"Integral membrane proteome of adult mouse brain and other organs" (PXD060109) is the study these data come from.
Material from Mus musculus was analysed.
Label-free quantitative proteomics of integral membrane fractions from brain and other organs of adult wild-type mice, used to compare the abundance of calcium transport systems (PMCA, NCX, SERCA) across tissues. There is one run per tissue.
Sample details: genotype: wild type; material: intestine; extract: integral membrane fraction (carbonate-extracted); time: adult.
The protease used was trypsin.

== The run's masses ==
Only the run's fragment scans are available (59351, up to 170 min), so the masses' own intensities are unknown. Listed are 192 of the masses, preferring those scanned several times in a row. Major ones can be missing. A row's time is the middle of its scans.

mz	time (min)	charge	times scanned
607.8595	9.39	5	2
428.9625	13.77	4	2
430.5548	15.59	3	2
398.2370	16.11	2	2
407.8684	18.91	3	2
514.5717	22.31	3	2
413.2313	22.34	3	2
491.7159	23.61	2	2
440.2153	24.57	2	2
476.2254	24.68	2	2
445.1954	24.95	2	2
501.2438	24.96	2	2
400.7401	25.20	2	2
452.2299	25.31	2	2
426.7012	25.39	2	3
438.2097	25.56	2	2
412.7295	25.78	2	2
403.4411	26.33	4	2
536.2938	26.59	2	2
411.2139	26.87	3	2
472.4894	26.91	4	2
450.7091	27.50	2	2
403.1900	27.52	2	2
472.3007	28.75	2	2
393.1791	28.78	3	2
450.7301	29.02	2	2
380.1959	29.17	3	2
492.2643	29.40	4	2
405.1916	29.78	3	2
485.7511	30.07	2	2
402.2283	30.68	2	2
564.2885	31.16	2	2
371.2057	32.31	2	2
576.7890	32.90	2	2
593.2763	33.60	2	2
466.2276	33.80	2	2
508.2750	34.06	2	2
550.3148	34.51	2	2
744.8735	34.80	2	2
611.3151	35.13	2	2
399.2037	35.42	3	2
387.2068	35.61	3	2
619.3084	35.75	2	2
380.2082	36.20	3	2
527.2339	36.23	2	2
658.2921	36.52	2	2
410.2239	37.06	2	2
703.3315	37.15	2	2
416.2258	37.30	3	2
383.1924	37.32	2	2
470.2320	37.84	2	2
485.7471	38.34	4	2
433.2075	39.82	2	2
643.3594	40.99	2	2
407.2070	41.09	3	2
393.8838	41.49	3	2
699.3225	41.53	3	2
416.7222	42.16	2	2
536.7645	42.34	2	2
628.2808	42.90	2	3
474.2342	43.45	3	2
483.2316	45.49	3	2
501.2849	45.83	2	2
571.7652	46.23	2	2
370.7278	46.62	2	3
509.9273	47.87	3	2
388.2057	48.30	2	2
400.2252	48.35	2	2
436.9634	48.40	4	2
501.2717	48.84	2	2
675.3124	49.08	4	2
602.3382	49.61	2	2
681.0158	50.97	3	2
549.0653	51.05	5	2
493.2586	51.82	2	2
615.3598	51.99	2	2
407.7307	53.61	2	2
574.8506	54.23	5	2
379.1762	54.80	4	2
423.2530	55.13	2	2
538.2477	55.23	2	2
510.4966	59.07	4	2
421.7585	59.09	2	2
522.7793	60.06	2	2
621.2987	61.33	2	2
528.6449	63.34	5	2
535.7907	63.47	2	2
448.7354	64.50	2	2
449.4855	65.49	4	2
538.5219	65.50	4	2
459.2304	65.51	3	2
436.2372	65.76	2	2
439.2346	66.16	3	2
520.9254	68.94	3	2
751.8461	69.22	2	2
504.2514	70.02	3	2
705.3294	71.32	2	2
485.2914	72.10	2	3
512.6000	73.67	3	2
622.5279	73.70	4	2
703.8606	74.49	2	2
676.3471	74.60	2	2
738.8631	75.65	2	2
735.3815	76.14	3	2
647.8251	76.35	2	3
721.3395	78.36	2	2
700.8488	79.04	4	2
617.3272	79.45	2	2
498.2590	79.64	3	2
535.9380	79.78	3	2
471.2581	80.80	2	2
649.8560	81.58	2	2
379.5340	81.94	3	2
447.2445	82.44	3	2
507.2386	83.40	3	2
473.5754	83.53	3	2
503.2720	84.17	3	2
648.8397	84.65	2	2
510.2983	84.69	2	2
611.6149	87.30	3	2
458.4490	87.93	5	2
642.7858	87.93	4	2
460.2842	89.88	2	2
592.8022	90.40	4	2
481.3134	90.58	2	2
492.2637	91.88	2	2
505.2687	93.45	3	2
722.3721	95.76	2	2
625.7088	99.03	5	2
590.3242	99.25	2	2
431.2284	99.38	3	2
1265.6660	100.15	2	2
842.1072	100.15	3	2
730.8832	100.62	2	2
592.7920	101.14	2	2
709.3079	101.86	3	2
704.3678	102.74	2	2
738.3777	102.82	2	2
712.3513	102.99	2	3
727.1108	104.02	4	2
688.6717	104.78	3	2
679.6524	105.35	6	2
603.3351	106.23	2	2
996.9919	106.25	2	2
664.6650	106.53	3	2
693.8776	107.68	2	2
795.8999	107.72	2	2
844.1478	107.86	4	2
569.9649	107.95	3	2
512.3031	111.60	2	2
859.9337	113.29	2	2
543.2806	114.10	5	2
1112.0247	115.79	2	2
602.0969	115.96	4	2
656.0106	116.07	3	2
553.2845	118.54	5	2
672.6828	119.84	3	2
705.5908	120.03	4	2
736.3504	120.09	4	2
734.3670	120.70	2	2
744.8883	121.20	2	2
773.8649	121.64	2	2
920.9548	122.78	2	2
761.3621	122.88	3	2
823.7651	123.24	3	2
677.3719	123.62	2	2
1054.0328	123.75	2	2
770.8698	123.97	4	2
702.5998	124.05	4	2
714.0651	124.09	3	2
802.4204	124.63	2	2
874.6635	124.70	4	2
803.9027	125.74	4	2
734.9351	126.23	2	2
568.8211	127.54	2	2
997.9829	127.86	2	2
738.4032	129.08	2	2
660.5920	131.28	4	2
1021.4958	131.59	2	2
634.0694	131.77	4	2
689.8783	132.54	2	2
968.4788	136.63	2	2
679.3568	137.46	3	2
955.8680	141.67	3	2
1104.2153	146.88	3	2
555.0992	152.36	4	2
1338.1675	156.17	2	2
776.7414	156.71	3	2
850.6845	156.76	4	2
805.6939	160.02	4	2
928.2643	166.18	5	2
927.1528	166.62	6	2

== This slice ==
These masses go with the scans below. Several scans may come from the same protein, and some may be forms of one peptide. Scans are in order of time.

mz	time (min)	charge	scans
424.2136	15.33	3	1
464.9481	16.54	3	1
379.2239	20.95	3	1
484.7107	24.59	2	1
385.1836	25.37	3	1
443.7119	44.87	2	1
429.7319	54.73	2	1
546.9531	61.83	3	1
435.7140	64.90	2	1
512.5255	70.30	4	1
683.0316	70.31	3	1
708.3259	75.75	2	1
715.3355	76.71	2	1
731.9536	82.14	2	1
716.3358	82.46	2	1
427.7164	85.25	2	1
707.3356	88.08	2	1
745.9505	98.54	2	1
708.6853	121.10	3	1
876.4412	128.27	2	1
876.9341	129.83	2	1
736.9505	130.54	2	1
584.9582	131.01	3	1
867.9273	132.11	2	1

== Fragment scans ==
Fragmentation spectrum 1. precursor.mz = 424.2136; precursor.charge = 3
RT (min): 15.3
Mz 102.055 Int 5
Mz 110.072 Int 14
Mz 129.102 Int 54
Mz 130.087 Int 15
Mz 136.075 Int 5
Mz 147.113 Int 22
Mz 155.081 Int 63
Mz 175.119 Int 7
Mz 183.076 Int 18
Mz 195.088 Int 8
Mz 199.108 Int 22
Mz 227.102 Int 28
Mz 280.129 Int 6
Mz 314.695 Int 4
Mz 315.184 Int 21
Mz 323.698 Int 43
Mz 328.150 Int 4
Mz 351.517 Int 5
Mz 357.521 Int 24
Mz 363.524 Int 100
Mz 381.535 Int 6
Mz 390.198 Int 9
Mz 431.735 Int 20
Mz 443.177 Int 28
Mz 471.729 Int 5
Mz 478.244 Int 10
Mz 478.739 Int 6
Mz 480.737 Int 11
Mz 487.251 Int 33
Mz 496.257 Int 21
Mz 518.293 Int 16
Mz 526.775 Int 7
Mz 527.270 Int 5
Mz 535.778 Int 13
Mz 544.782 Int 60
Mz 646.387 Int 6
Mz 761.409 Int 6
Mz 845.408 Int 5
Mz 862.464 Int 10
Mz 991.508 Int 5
Interpreted peaks:
y1	147.11
y3	390.20
y4	518.29
y5	646.39
y5^2+	323.70
y6	761.41
y7	862.46
y7^2+	431.74
y8	991.51
y8^2+	496.26
y9^2+	544.78
y9^3+	363.52
b2	183.08
b3	280.13
y1-18	129.10
y1-17	130.09
y5-18^2+	314.70
y5-17^2+	315.18
y8-18^2+	487.25
y9-18^2+	535.78
a2	155.08
internal PE-28	199.11
internal PE	227.10
internal PET	328.15
internal PETD	443.18
imm(E)	102.06
Potential peptides:
* (pyro)-QAPETDKKNEK: confident, 99%

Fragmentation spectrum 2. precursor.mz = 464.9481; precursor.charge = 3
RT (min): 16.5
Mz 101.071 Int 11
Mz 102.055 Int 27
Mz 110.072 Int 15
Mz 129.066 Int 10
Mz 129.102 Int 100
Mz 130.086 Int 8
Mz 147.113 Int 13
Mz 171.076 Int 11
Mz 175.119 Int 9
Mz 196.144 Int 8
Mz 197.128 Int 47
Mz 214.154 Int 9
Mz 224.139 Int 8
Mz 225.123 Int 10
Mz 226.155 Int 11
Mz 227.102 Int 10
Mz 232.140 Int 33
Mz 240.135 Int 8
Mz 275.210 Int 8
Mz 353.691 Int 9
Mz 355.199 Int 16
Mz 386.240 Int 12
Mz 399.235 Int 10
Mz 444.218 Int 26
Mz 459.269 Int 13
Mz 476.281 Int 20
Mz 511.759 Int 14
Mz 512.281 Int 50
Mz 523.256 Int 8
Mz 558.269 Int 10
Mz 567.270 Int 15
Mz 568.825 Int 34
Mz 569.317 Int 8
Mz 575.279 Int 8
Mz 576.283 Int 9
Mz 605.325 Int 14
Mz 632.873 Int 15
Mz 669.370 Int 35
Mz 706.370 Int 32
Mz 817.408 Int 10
Interpreted peaks:
y1	175.12
y2	232.14
y4	444.22
y6	669.37
y7^2+	399.24
y9^2+	512.28
y10^2+	568.83
y11^2+	632.87
b2^2+	129.10
p-17^3+	459.27
internal KP	226.16
internal PE	227.10
internal PEK	355.20
imm(E)	102.06
Potential peptides:
* KKLPEKPKPN(deam)GR: confident, 98%

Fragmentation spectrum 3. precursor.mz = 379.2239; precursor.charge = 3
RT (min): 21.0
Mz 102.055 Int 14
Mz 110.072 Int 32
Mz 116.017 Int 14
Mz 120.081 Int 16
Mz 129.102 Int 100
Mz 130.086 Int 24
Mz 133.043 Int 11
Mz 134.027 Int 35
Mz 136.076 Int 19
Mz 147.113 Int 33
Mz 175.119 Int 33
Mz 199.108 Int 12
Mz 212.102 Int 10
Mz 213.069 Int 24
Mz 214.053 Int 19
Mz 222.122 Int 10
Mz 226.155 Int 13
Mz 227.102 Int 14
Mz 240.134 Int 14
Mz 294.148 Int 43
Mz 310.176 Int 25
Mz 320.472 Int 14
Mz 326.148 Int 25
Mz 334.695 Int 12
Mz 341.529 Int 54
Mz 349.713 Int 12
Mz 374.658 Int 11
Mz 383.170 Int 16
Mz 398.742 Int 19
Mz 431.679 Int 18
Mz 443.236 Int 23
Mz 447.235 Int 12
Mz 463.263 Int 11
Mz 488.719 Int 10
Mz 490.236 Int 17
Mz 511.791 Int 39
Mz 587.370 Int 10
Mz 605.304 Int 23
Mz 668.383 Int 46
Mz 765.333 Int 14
Interpreted peaks:
y1	175.12
y4	443.24
y4^2+	222.12
y6	668.38
y6^2+	334.70
y7^2+	398.74
y8^2+	463.26
y9^2+	511.79
y9^3+	341.53
imm(E)	102.06
Potential peptides:
* LPEKPKPNGR: confident, 99%

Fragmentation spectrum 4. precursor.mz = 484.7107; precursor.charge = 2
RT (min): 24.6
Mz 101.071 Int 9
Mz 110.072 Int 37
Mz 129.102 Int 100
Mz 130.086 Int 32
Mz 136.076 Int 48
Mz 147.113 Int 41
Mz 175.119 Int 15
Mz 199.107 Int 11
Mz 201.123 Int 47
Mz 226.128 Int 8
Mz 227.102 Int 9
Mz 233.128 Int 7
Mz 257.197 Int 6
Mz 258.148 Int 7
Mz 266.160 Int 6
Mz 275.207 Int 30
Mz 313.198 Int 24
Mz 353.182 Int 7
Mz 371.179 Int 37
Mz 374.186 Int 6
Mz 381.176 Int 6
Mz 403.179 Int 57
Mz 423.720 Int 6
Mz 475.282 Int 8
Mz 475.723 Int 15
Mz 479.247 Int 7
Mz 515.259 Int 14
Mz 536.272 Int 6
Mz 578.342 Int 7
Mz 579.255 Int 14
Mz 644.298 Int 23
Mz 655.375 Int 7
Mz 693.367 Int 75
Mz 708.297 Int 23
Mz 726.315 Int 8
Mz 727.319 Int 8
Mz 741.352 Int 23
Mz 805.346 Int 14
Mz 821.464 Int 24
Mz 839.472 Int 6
Interpreted peaks:
y1	175.12
y4	579.26
y5	708.30
y6	805.35
y6^2+	403.18
y4-64	515.26
y5-64	644.30
y6-64	741.35
y6-64^2+	371.18
a2	233.13
imm(Q)	101.07
imm(Y)	136.08
Potential peptides:
* YPEQEM(ox)R: confident, 99%

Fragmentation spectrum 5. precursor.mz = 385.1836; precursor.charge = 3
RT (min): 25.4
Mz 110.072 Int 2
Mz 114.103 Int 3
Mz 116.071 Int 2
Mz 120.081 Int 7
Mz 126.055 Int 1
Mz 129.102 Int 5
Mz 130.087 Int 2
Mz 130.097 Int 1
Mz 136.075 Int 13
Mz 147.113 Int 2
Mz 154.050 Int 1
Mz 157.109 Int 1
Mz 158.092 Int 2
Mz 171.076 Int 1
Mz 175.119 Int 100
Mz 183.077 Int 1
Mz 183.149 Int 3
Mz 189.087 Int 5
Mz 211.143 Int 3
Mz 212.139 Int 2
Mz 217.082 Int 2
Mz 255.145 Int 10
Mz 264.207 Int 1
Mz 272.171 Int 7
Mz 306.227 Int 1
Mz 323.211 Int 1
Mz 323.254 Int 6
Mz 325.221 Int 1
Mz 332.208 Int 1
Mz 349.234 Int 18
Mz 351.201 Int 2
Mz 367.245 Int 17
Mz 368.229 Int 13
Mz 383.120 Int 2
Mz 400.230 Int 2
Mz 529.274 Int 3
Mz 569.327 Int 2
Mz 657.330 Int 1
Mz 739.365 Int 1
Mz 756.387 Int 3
Interpreted peaks: none
Potential peptides: none found

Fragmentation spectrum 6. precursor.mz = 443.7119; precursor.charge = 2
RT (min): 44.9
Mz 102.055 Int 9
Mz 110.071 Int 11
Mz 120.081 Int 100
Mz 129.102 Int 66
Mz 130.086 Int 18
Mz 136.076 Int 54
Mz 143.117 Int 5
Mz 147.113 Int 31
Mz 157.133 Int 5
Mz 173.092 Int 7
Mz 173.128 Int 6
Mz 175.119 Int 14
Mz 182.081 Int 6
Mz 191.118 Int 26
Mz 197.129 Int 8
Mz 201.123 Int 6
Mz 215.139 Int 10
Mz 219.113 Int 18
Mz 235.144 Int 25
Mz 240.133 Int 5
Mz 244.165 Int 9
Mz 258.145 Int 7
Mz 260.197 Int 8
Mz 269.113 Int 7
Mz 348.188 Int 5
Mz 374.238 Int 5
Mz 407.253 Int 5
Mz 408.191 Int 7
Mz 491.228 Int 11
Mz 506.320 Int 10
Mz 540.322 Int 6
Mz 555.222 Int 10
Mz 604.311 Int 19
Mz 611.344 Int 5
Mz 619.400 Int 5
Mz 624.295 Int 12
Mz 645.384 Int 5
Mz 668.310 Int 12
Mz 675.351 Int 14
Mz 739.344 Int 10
Interpreted peaks:
y1	147.11
y3	408.19
y4	555.22
y5	668.31
y6	739.34
b2	219.11
y1-18	129.10
y1-17	130.09
y4-64	491.23
y5-64	604.31
y6-64	675.35
a2	191.12
imm(F)	120.08
Potential peptides:
* FALM(ox)NM(ox)K: confident, 99%

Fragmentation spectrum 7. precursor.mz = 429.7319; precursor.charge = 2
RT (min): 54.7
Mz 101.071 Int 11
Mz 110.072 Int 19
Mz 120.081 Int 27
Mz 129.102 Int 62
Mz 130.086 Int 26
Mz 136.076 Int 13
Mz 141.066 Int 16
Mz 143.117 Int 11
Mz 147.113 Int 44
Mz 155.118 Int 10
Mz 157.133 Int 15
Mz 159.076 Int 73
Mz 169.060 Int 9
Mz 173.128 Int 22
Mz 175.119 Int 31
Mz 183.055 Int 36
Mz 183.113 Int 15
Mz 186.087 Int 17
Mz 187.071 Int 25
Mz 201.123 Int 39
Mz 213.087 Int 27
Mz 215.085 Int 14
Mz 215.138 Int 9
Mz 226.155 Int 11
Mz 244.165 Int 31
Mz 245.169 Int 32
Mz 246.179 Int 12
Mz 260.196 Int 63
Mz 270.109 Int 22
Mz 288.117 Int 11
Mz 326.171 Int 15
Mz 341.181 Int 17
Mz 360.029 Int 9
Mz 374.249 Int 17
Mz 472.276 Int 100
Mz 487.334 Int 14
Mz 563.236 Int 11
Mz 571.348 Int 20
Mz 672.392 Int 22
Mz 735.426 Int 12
Interpreted peaks:
y1	147.11
y2	260.20
y4	472.28
y5	571.35
y6	672.39
b2	187.07
b3	288.12
y1-18	129.10
y1-17	130.09
b2-18	169.06
b3-18	270.11
a2	159.08
internal TV-28	173.13
internal TV-18	183.11
internal TV	201.12
internal PD	213.09
internal PDL	326.17
Potential peptides:
* DATVPDLK: confident, 99%

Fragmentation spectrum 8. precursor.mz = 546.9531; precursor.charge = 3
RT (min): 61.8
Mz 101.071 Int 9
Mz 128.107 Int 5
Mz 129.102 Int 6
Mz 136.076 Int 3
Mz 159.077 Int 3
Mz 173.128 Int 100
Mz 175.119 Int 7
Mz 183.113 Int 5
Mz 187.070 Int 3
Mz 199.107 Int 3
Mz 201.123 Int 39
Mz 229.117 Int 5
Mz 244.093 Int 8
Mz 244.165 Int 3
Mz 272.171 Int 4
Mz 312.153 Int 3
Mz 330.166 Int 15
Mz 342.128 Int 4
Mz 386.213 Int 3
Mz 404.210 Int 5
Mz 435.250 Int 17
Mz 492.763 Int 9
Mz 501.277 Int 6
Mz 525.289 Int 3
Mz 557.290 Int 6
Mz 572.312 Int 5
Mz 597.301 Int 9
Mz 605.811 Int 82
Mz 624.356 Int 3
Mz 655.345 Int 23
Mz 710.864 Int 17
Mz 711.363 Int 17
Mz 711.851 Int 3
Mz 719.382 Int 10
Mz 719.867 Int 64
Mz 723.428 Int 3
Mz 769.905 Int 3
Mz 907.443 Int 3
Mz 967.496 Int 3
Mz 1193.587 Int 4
Interpreted peaks:
y1	175.12
y2	272.17
y3	386.21
y7^2+	435.25
y8^2+	492.76
y9^2+	557.29
y10^2+	605.81
y11^2+	655.35
y12^2+	719.87
b2	201.12
b3	330.17
y4-17	525.29
y5-17	624.36
y6-17	723.43
y8-17	967.50
y10-17	1193.59
y10-17^2+	597.30
y12-18^2+	710.86
b2-18	183.11
b3-18	312.15
a2	173.13
internal VE	229.12
internal PED	342.13
y12-18^2+ M+1	711.36
Potential peptides:
* TVEVPEDEVVRNPR: confident, 99%

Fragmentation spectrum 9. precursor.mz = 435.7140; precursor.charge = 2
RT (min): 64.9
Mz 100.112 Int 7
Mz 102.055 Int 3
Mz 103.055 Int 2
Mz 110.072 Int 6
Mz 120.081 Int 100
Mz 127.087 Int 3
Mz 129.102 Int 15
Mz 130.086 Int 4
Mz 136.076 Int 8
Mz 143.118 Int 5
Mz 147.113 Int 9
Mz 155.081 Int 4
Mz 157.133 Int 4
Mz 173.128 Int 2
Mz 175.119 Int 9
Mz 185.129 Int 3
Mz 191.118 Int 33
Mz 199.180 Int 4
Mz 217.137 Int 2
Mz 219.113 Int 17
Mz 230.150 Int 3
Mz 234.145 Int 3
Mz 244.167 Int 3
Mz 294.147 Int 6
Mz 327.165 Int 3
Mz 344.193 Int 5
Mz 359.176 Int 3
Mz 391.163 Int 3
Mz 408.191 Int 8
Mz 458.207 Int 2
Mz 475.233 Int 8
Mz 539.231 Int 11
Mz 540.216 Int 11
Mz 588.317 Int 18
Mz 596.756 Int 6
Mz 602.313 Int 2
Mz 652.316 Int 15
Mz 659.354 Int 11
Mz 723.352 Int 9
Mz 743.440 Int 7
Against scan 6, the neutral mass is about 16.00 Da lighter. Shared peaks include scan 6's b2, y1 and y3. Shifted by that mass: that scan's y4 to 539.23, y5 to 652.32, y6 to 723.35.
Interpreted peaks:
y1	147.11
y2	294.15
y3	408.19
y4	539.23
y5	652.32
y6	723.35
b2	219.11
y1-18	129.10
y1-17	130.09
y2-64	230.15
y3-64	344.19
y3-17	391.16
y4-64	475.23
y5-64	588.32
y6-64	659.35
a2	191.12
internal AL-28	157.13
internal AL	185.13
internal LMN	359.18
imm(F)	120.08
Potential peptides:
* FALMNM(ox)K: confident, 99%

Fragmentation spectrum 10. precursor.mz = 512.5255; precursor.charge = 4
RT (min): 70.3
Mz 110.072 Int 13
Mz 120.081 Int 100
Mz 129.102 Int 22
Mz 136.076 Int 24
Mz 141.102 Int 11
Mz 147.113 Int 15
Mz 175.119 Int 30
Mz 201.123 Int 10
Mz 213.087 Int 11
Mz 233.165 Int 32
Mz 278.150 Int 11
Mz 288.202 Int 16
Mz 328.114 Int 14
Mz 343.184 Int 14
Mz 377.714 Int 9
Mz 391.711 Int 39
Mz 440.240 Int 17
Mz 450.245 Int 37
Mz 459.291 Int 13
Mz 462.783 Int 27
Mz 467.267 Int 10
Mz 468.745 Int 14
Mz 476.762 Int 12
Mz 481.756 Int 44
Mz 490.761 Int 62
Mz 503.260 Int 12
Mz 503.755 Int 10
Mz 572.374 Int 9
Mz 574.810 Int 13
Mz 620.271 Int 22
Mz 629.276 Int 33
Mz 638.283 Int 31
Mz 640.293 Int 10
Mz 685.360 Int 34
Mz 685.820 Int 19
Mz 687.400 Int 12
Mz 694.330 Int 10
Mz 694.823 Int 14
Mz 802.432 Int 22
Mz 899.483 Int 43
Interpreted peaks:
y1	147.11
y4	459.29
y5	572.37
y6	687.40
y7	802.43
y8	899.48
y8^2+	450.25
b6	685.36
b6^2+	343.18
b7^2+	391.71
b8^2+	440.24
b9^2+	490.76
b11^2+	574.81
y1-18	129.10
y9-18^2+	476.76
b9-18^2+	481.76
internal PD	213.09
internal PDD	328.11
internal PDDLAQ	640.29
Potential peptides:
* KREEAAPPTPAPDDLAQLK: confident, 99%

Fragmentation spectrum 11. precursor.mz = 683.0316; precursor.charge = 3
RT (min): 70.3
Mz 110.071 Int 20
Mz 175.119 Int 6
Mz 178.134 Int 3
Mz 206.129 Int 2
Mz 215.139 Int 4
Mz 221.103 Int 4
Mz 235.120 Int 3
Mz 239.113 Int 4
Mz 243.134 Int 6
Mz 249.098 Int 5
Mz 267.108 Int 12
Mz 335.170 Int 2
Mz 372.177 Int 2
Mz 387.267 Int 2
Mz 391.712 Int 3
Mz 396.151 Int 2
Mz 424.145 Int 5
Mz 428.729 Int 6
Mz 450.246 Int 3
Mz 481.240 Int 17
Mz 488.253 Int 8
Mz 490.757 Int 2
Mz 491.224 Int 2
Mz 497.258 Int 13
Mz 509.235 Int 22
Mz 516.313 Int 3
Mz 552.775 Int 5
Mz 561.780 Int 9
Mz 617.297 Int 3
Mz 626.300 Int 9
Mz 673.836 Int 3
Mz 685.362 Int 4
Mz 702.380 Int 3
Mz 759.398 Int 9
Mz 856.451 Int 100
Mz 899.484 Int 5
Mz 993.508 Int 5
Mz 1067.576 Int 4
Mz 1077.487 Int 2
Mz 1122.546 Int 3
Same neutral mass as scan 10, in a different charge state and at about the same time. Recurring here: scan 10's b6, b7^2+, b9^2+, y8 and y8^2+.
Interpreted peaks:
y8	899.48
y8^2+	450.25
y10	1067.58
b6	685.36
b7^2+	391.71
b9^2+	490.76
Potential peptides:
* KREEAAPPTPAPDDLAQLK: possible, 60%

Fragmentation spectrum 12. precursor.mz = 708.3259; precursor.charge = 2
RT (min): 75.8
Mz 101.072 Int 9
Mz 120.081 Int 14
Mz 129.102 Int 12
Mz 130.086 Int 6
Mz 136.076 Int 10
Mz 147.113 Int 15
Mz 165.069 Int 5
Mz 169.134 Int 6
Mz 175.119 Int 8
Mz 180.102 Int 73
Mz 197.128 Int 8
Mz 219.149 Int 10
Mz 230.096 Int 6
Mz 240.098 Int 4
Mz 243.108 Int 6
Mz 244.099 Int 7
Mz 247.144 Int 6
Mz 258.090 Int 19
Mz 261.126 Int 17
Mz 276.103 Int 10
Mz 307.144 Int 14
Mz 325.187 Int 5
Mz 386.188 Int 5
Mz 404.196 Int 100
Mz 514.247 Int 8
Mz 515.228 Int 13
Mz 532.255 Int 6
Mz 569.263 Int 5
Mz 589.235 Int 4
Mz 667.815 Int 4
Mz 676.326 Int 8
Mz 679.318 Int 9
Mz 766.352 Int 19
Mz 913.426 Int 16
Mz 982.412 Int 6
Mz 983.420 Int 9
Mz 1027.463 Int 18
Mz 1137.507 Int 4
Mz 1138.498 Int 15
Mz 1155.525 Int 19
Interpreted peaks:
y1	147.11
y2	307.14
y3	404.20
y4	532.26
y5	679.32
y6	766.35
y7	913.43
y8	1027.46
y9	1155.53
b2	261.13
y1-18	129.10
y1-17	130.09
y3-18	386.19
y4-18	514.25
y4-17	515.23
y9-18	1137.51
y9-17	1138.50
y9-18^2+	569.26
b2-64	197.13
b3-64	325.19
p-64^2+	676.33
internal PC(cam)-28	230.10
internal QN	243.11
internal PC(cam)	258.09
internal M(ox)Q	276.10
imm(Q)	101.07
imm(F)	120.08
Potential peptides:
* IM(ox)QNFSFQPC(cam)K: confident, 99%

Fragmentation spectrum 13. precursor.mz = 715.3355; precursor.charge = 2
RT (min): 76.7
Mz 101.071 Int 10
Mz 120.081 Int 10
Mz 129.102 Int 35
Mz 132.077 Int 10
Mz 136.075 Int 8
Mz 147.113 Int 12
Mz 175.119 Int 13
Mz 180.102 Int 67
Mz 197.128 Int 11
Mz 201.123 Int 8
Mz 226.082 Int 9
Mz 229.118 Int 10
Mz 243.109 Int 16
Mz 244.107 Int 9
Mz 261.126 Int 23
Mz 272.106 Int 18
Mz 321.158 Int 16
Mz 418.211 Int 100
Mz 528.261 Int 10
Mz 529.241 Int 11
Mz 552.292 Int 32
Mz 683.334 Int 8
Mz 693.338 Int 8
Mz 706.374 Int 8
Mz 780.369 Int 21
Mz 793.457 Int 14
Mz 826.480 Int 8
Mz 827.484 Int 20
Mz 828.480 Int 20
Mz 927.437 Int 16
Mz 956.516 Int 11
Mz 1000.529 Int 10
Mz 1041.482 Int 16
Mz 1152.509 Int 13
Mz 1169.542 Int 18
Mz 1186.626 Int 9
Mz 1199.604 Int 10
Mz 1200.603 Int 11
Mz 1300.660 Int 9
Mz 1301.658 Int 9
Against scan 12, the neutral mass is about 14.02 Da heavier. Recurring here: scan 12's b2 and y1. Moved by the same mass: scan 12's y2 to 321.16, y3 to 418.21, y5 to 693.34, y6 to 780.37, y7 to 927.44.
Interpreted peaks:
y1	147.11
y2	321.16
y3	418.21
y5	693.34
y6	780.37
y7	927.44
y8	1041.48
y9	1169.54
b2	261.13
y1-18	129.10
y4-18	528.26
y4-17	529.24
y9-17	1152.51
b2-64	197.13
p-64^2+	683.33
imm(Q)	101.07
imm(F)	120.08
Potential peptides:
* IM(ox)QNFSFQPC(pam)K: probable, 90%

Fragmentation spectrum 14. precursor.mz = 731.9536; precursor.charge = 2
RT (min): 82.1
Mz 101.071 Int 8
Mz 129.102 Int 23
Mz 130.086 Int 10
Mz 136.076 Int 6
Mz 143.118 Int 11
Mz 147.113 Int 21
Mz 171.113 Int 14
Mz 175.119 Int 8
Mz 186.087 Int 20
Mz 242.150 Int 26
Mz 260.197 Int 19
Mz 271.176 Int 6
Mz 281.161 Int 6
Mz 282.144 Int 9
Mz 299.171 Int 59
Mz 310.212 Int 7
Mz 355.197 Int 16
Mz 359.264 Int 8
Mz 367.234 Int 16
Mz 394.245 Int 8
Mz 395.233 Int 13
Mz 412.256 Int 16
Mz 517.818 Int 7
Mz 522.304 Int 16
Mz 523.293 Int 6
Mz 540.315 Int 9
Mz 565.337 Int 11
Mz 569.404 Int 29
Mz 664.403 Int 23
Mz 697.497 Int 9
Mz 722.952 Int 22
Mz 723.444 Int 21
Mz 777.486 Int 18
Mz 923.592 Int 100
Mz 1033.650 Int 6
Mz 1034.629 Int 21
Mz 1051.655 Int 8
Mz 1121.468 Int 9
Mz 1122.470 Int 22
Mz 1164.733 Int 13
Interpreted peaks:
y1	147.11
y2	260.20
y3	359.26
y5	569.40
y6	697.50
y8	923.59
y9	1051.66
y10	1164.73
b2	186.09
b3	299.17
b4	412.26
b5	540.32
y1-18	129.10
y1-17	130.09
y9-18	1033.65
y9-17	1034.63
y9-17^2+	517.82
b3-18	281.16
b3-17	282.14
b4-18	394.25
b4-17	395.23
b5-18	522.30
a1	101.07
a3	271.18
p-18^2+	722.95
p-17^2+	723.44
internal GL-28	143.12
internal GL	171.11
internal LQ	242.15
internal PIV	310.21
internal PEK	355.20
internal PEKPI	565.34
internal PEKPIV	664.40
Potential peptides:
* QGLLQPEKPIVLK: possible, 50%
* QGILQPEKPIVLK: possible, 50%
The I/L forms fit the peaks equally well.

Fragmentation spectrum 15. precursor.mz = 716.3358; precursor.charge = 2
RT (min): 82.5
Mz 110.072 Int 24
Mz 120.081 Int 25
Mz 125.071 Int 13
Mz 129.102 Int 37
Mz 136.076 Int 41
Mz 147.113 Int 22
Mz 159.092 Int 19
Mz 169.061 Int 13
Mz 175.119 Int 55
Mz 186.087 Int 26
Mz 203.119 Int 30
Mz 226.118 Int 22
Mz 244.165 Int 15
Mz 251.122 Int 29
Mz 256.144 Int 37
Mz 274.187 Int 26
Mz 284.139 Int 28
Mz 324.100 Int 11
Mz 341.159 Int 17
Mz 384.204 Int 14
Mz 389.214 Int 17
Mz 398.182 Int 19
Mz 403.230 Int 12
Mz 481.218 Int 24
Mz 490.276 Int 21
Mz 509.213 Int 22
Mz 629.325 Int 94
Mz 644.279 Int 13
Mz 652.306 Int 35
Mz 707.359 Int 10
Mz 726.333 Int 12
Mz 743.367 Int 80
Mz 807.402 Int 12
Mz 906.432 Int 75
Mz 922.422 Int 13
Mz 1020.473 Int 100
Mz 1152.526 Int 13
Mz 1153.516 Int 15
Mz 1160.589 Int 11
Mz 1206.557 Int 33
Interpreted peaks:
y1	175.12
y2	274.19
y3	403.23
y5	629.33
y6	743.37
y7	906.43
y8	1020.47
y9	1206.56
y10^2+	652.31
b3	226.12
b5-17	509.21
internal PW-28	256.14
internal PW	284.14
internal GPW	341.16
internal PWN	398.18
imm(Y)	136.08
imm(W)	159.09
Potential peptides:
* AGPWNYNPEEVR: confident, 99%

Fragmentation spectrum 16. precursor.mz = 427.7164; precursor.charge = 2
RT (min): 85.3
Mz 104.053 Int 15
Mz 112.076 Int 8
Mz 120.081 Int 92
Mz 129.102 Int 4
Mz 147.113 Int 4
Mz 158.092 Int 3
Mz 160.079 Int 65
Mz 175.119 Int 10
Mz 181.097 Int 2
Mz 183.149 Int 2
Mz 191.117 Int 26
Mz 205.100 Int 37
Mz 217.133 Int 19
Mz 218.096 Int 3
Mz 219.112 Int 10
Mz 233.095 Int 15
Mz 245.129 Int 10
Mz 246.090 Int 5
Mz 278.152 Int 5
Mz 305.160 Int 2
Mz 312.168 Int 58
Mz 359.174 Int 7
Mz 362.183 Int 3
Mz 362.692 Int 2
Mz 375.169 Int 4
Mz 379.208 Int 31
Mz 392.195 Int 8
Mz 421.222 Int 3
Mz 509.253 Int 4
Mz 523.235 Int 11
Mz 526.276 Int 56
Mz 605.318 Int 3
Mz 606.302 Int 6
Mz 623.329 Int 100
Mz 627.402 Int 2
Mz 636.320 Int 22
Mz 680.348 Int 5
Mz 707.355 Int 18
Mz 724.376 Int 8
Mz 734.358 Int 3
Relative to scan 9, the neutral mass is about 16.00 Da lighter. The peaks in common include that scan's b2 and y1. Moved by the same mass: scan 9's y2 to 278.15, y3 to 392.20, y4 to 523.24, y5 to 636.32, y6 to 707.36.
Interpreted peaks:
y1	147.11
y2	278.15
y3	392.20
y4	523.24
y5	636.32
y6	707.36
b2	219.11
y1-18	129.10
y3-17	375.17
a2	191.12
internal LMN	359.17
imm(M)	104.05
imm(F)	120.08
Potential peptides:
* FALMNMK: confident, 99%
Probably mixed in: MTPFGFR, charge 2, m/z 428.21; its peaks: y1 175.12, b2 233.10, y3 379.21, y4 526.28, y5 623.33, y6 724.38

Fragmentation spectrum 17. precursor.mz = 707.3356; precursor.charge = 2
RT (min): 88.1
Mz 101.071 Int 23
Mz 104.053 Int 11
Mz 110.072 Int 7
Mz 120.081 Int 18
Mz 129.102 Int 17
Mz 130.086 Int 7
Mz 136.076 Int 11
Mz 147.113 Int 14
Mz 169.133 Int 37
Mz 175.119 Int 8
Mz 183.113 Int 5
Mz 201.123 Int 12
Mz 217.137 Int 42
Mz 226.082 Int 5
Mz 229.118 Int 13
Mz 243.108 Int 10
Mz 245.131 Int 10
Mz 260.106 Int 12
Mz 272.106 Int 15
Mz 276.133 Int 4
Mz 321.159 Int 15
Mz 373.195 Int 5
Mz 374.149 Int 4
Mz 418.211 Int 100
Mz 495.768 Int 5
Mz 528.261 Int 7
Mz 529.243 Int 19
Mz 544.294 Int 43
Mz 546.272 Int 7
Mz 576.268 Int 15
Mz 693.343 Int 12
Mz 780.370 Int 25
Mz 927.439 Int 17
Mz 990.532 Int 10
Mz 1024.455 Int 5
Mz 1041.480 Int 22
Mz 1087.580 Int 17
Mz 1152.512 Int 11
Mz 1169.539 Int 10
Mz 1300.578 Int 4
Compared with scan 13, the neutral mass is about 16.00 Da lighter. Recurring here: scan 13's y1, y2, y3, y5, y6, y7, y8 and y9. Shifted by that mass: that scan's b2 to 245.13.
Interpreted peaks:
y1	147.11
y2	321.16
y3	418.21
y4	546.27
y5	693.34
y6	780.37
y7	927.44
y8	1041.48
y9	1169.54
y10	1300.58
b2	245.13
y1-18	129.10
y1-17	130.09
y4-18	528.26
y4-17	529.24
y8-17	1024.46
y9-17	1152.51
y9-18^2+	576.27
a2	217.14
internal QN	243.11
internal MQ	260.11
internal PC(pam)	272.11
internal FQ	276.13
internal MQN	374.15
imm(Q)	101.07
imm(M)	104.05
imm(F)	120.08
Potential peptides:
* IMQNFSFQPC(pam)K: probable, 90%

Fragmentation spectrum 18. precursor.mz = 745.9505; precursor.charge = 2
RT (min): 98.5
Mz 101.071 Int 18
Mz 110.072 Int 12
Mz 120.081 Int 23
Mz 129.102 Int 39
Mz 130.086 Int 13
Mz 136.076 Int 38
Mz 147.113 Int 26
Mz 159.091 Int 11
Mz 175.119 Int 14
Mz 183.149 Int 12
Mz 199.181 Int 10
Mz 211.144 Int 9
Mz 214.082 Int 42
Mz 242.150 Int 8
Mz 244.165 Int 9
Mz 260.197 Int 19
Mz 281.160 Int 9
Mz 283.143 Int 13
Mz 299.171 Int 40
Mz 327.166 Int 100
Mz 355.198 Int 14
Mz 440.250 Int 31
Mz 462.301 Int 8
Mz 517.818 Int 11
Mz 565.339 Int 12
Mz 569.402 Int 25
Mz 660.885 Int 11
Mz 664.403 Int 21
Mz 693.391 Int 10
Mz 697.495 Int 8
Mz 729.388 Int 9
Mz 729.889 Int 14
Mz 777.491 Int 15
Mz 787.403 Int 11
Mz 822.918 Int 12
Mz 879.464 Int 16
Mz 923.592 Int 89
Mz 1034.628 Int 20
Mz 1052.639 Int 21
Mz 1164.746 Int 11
Interpreted peaks:
y1	147.11
y2	260.20
y5	569.40
y6	697.50
y8	923.59
y8^2+	462.30
b2	214.08
b3	327.17
b4	440.25
y1-18	129.10
y1-17	130.09
y9-17	1034.63
y9-17^2+	517.82
a3	299.17
internal PI-28	183.15
internal PI	211.14
internal LQ	242.15
internal PEK	355.20
internal PEKPIV	664.40
imm(Q)	101.07
Potential peptides:
* (fo)-QGLLQPEKPIVLK: likely, 80%
* (fo)-QGILQPEKPIVLK: unlikely, 5%
The I/L forms fit the peaks equally well.

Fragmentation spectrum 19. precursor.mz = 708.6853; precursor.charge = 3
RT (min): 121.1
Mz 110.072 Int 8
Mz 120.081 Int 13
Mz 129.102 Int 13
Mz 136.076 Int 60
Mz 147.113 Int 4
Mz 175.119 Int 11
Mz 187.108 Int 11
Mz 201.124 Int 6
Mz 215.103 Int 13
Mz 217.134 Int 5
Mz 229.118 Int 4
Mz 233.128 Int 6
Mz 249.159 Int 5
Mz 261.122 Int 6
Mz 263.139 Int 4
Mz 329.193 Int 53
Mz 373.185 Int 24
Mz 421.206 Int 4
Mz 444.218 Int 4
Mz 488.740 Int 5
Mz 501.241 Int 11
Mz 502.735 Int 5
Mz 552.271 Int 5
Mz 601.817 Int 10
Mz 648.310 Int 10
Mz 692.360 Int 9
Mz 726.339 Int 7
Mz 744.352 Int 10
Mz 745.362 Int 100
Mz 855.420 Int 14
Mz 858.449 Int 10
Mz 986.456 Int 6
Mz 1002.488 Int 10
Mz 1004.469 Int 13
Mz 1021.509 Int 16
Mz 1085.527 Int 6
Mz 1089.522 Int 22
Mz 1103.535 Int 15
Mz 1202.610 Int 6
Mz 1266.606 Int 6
Interpreted peaks:
y1	175.12
y3	329.19
y4	444.22
y5	501.24
y6	648.31
y7	745.36
y7^2+	373.19
y8	858.45
y9	1021.51
b7	744.35
b8^2+	421.21
b9	1004.47
b9^2+	502.74
b10	1103.54
b10^2+	552.27
b11	1266.61
b7-18	726.34
b9-18	986.46
b10-18	1085.53
internal SI	201.12
internal ID	229.12
internal PY-28	233.13
internal PY	261.12
internal YV	263.14
imm(F)	120.08
imm(Y)	136.08
Potential peptides:
* ENKGSIDPYVYLPFGN(deam)GPR: confident, 99%

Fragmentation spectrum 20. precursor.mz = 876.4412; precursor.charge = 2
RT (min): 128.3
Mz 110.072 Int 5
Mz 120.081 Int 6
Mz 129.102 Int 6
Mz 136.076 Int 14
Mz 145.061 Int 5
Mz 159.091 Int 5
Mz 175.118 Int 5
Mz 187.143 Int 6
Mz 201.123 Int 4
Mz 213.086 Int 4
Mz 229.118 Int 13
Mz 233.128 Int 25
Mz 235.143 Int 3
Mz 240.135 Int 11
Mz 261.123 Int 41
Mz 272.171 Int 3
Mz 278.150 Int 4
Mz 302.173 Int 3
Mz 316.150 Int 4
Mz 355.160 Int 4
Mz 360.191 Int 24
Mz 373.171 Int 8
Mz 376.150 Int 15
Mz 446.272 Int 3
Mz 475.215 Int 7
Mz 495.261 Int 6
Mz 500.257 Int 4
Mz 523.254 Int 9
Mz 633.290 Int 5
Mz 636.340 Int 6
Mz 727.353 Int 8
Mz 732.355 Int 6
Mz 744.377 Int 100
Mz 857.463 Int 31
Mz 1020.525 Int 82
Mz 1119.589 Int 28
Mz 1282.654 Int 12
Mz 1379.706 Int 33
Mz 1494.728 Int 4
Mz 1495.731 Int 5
Interpreted peaks:
y1	175.12
y2	272.17
y5	500.26
y7	744.38
y8	857.46
y9	1020.53
y10	1119.59
y11	1282.65
y12	1379.71
y13	1494.73
b2	145.06
b4	373.17
b6	633.29
b7	732.36
y7-17	727.35
b3-18	240.14
b4-18	355.16
internal SI	201.12
internal DP	213.09
internal ID	229.12
internal PY-28	233.13
internal PY	261.12
internal SID	316.15
internal PYV	360.19
internal DPY	376.15
internal DPYV	475.22
internal PYVY	523.25
internal PYVYL	636.34
imm(F)	120.08
imm(Y)	136.08
y13 M+1	1495.73
Potential peptides:
* GSIDPYVYLPFGNGPR: confident, 99%

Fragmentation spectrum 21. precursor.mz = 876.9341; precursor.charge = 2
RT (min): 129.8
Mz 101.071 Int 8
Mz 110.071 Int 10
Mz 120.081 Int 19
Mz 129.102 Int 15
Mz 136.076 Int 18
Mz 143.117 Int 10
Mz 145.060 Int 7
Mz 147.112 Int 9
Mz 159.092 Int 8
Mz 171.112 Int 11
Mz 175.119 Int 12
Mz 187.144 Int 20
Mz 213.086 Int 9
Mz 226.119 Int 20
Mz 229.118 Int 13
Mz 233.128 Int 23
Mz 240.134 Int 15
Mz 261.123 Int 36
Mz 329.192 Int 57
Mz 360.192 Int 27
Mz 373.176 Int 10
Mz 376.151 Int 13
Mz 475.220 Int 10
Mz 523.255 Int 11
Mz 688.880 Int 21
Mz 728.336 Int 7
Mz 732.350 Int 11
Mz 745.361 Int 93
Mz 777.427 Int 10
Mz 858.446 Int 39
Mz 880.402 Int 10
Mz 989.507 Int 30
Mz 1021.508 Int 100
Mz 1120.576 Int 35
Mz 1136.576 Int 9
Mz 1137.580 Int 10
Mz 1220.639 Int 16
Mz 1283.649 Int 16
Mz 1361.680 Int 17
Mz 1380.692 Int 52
Compared with scan 20, this peptide measures about 0.99 Da heavier. Recurring here: that scan's b2, b7 and y1. Moved by the same mass: that scan's y7 to 745.36, y8 to 858.45, y9 to 1021.51, y10 to 1120.58, y11 to 1283.65.
Interpreted peaks:
y1	175.12
y3	329.19
y7	745.36
y8	858.45
y9	1021.51
y10	1120.58
y11	1283.65
y12	1380.69
b2	145.06
b7	732.35
y7-17	728.34
b3-18	240.13
internal DP	213.09
internal ID	229.12
internal PY-28	233.13
internal PY	261.12
internal PYV	360.19
internal DPY	376.15
internal DPYV	475.22
internal PYVY	523.26
imm(F)	120.08
imm(Y)	136.08
Potential peptides:
* GSIDPYVYLPFGN(deam)GPR: confident, 98%

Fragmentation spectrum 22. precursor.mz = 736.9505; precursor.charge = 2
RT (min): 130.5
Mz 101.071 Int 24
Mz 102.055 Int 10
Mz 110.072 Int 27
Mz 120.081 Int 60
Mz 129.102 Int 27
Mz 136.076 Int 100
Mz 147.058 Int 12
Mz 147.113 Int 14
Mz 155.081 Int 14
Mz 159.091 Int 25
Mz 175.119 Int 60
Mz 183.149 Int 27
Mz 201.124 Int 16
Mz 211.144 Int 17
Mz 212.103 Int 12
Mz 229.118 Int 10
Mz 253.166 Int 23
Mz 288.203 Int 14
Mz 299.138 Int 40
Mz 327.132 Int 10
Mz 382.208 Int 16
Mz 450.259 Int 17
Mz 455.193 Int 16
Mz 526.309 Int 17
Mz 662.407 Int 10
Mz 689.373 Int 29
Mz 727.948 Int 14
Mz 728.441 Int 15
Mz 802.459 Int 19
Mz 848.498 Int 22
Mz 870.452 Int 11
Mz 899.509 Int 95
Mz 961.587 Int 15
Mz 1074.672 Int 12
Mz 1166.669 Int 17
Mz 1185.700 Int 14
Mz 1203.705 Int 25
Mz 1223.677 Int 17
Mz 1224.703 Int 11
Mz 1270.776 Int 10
Interpreted peaks:
y1	175.12
y2	288.20
y6	662.41
y8	848.50
y9	961.59
y10	1074.67
y11	1203.71
b11	1185.70
b2-17	253.17
b3-17	382.21
p-18^2+	727.95
p-17^2+	728.44
imm(E)	102.06
imm(F)	120.08
Potential peptides:
* LRELLSVGLGFLR: confident, 99%

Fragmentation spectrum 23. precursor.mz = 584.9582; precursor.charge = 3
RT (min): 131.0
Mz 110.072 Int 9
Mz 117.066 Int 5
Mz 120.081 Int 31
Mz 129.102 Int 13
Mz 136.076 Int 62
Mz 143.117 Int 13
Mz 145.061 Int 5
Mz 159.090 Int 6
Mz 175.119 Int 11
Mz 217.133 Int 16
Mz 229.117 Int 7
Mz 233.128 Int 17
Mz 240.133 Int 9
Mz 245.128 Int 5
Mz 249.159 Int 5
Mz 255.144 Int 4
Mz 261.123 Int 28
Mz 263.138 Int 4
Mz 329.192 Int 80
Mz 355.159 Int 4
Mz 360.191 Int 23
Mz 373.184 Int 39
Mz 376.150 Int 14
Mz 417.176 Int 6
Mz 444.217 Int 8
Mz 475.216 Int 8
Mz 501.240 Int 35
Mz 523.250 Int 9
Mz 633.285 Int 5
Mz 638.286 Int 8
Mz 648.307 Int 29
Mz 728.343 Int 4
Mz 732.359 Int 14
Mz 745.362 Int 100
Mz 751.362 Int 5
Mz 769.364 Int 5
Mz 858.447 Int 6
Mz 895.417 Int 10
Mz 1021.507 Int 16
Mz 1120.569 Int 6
The same neutral mass as scan 21, at another charge. Shared peaks include that scan's b2, b7, y1, y3, y7, y8, y9 and y10.
Interpreted peaks:
y1	175.12
y3	329.19
y4	444.22
y5	501.24
y6	648.31
y7	745.36
y7^2+	373.18
y8	858.45
y9	1021.51
y10	1120.57
b2	145.06
b6	633.29
b7	732.36
b8	895.42
y2-17	255.14
b3-18	240.13
b4-18	355.16
a2	117.07
internal PF-28	217.13
internal ID	229.12
internal PY-28	233.13
internal PF	245.13
internal PY	261.12
internal YV	263.14
internal PYV	360.19
internal DPY	376.15
internal PFGN(deam)	417.18
internal DPYV	475.22
internal PYVY	523.25
imm(F)	120.08
imm(Y)	136.08
Potential peptides:
* GSIDPYVYLPFGN(deam)GPR: confident, 99%

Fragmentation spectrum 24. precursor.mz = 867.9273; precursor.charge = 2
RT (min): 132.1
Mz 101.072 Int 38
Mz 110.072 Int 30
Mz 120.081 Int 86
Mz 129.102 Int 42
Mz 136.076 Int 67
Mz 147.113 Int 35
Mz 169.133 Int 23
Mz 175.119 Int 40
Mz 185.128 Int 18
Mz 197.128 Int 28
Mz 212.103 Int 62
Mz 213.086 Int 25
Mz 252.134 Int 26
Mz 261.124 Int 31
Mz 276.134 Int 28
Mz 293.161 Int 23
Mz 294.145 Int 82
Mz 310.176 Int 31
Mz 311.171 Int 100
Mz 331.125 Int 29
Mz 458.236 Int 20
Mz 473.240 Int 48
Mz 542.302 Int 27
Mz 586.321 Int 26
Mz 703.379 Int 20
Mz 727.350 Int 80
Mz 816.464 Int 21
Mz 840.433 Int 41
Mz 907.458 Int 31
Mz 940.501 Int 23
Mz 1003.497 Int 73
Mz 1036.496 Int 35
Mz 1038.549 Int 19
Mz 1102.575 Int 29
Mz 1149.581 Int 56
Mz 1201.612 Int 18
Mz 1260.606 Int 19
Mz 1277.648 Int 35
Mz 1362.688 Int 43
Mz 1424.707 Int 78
Interpreted peaks:
y1	175.12
y7	727.35
y8	840.43
y9	1003.50
y10	1102.58
y12	1362.69
imm(F)	120.08
imm(Y)	136.08
Potential peptides:
* GSIDPYVYLPFGN(-nh3)GPR: unlikely, 35%

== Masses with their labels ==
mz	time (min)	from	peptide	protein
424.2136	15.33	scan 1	(pyro)-QAPETDKKNEK	Mtdh
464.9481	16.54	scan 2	KKLPEKPKPN(deam)GR	Mtdh
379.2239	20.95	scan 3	LPEKPKPNGR	Mtdh
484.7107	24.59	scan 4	YPEQEM(ox)R	Iyd
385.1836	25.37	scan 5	unknown	-
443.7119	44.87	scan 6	FALM(ox)NM(ox)K	Cyp3a11 (or a close relative)
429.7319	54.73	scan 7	DATVPDLK	Iyd
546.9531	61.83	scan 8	TVEVPEDEVVRNPR	Mtdh
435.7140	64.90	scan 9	FALMNM(ox)K	Cyp3a11 (or a close relative)
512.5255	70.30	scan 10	KREEAAPPTPAPDDLAQLK	Mtdh
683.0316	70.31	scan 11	KREEAAPPTPAPDDLAQLK (uncertain)	Mtdh, if the peptide is right
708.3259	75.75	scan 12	IM(ox)QNFSFQPC(cam)K	Cyp3a11
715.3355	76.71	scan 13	IM(ox)QNFSFQPC(pam)K	Cyp3a11
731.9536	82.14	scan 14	QGLLQPEKPIVLK (I or L uncertain)	Cyp3a11 (or a close relative)
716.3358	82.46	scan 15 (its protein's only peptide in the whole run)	AGPWNYNPEEVR	Dio1 (rests on one peptide)
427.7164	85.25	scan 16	FALMNMK	Cyp3a11 (or a close relative)
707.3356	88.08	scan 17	IMQNFSFQPC(pam)K	Cyp3a11
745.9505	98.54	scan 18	(fo)-QGLLQPEKPIVLK (I or L uncertain)	Cyp3a11 (or a close relative)
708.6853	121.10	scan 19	ENKGSIDPYVYLPFGN(deam)GPR	Cyp3a11 (or a close relative)
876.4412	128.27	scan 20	GSIDPYVYLPFGNGPR	Cyp3a11 (or a close relative)
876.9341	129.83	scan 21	GSIDPYVYLPFGN(deam)GPR	Cyp3a11 (or a close relative)
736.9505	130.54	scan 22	LRELLSVGLGFLR	Mtdh
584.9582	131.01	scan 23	GSIDPYVYLPFGN(deam)GPR	Cyp3a11 (or a close relative)
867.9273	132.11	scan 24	GSIDPYVYLPFGN(-nh3)GPR (only a guess)	Cyp3a11 (or a close relative), if the peptide is right

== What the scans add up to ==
- Scans 1, 2, 3, 8, 10 and 22: 6 peptides of Protein LYRIC (Mtdh, Q80WJ7). These scans cover residues 21-33, 88-106, 119-144 and 150-160 of its 579 residues. Scan 11 may belong here too.
- Scans 4 and 7: 2 peptides of Iodotyrosine deiodinase 1 (Iyd, Q9DCX8). These scans cover residues 77-83 and 267-274 of its 285 residues.
- Scans 6, 9, 12, 13, 14, 16, 17, 18, 19, 20, 21 and 23: 5 peptides of Cytochrome P450 3A11 (Cyp3a11, Q64459). These scans cover residues 423-441, 448-454, 460-470 and 481-493 of its 504 residues. 4 of the peptides could also come from a close relative. Scan 24 may belong here too.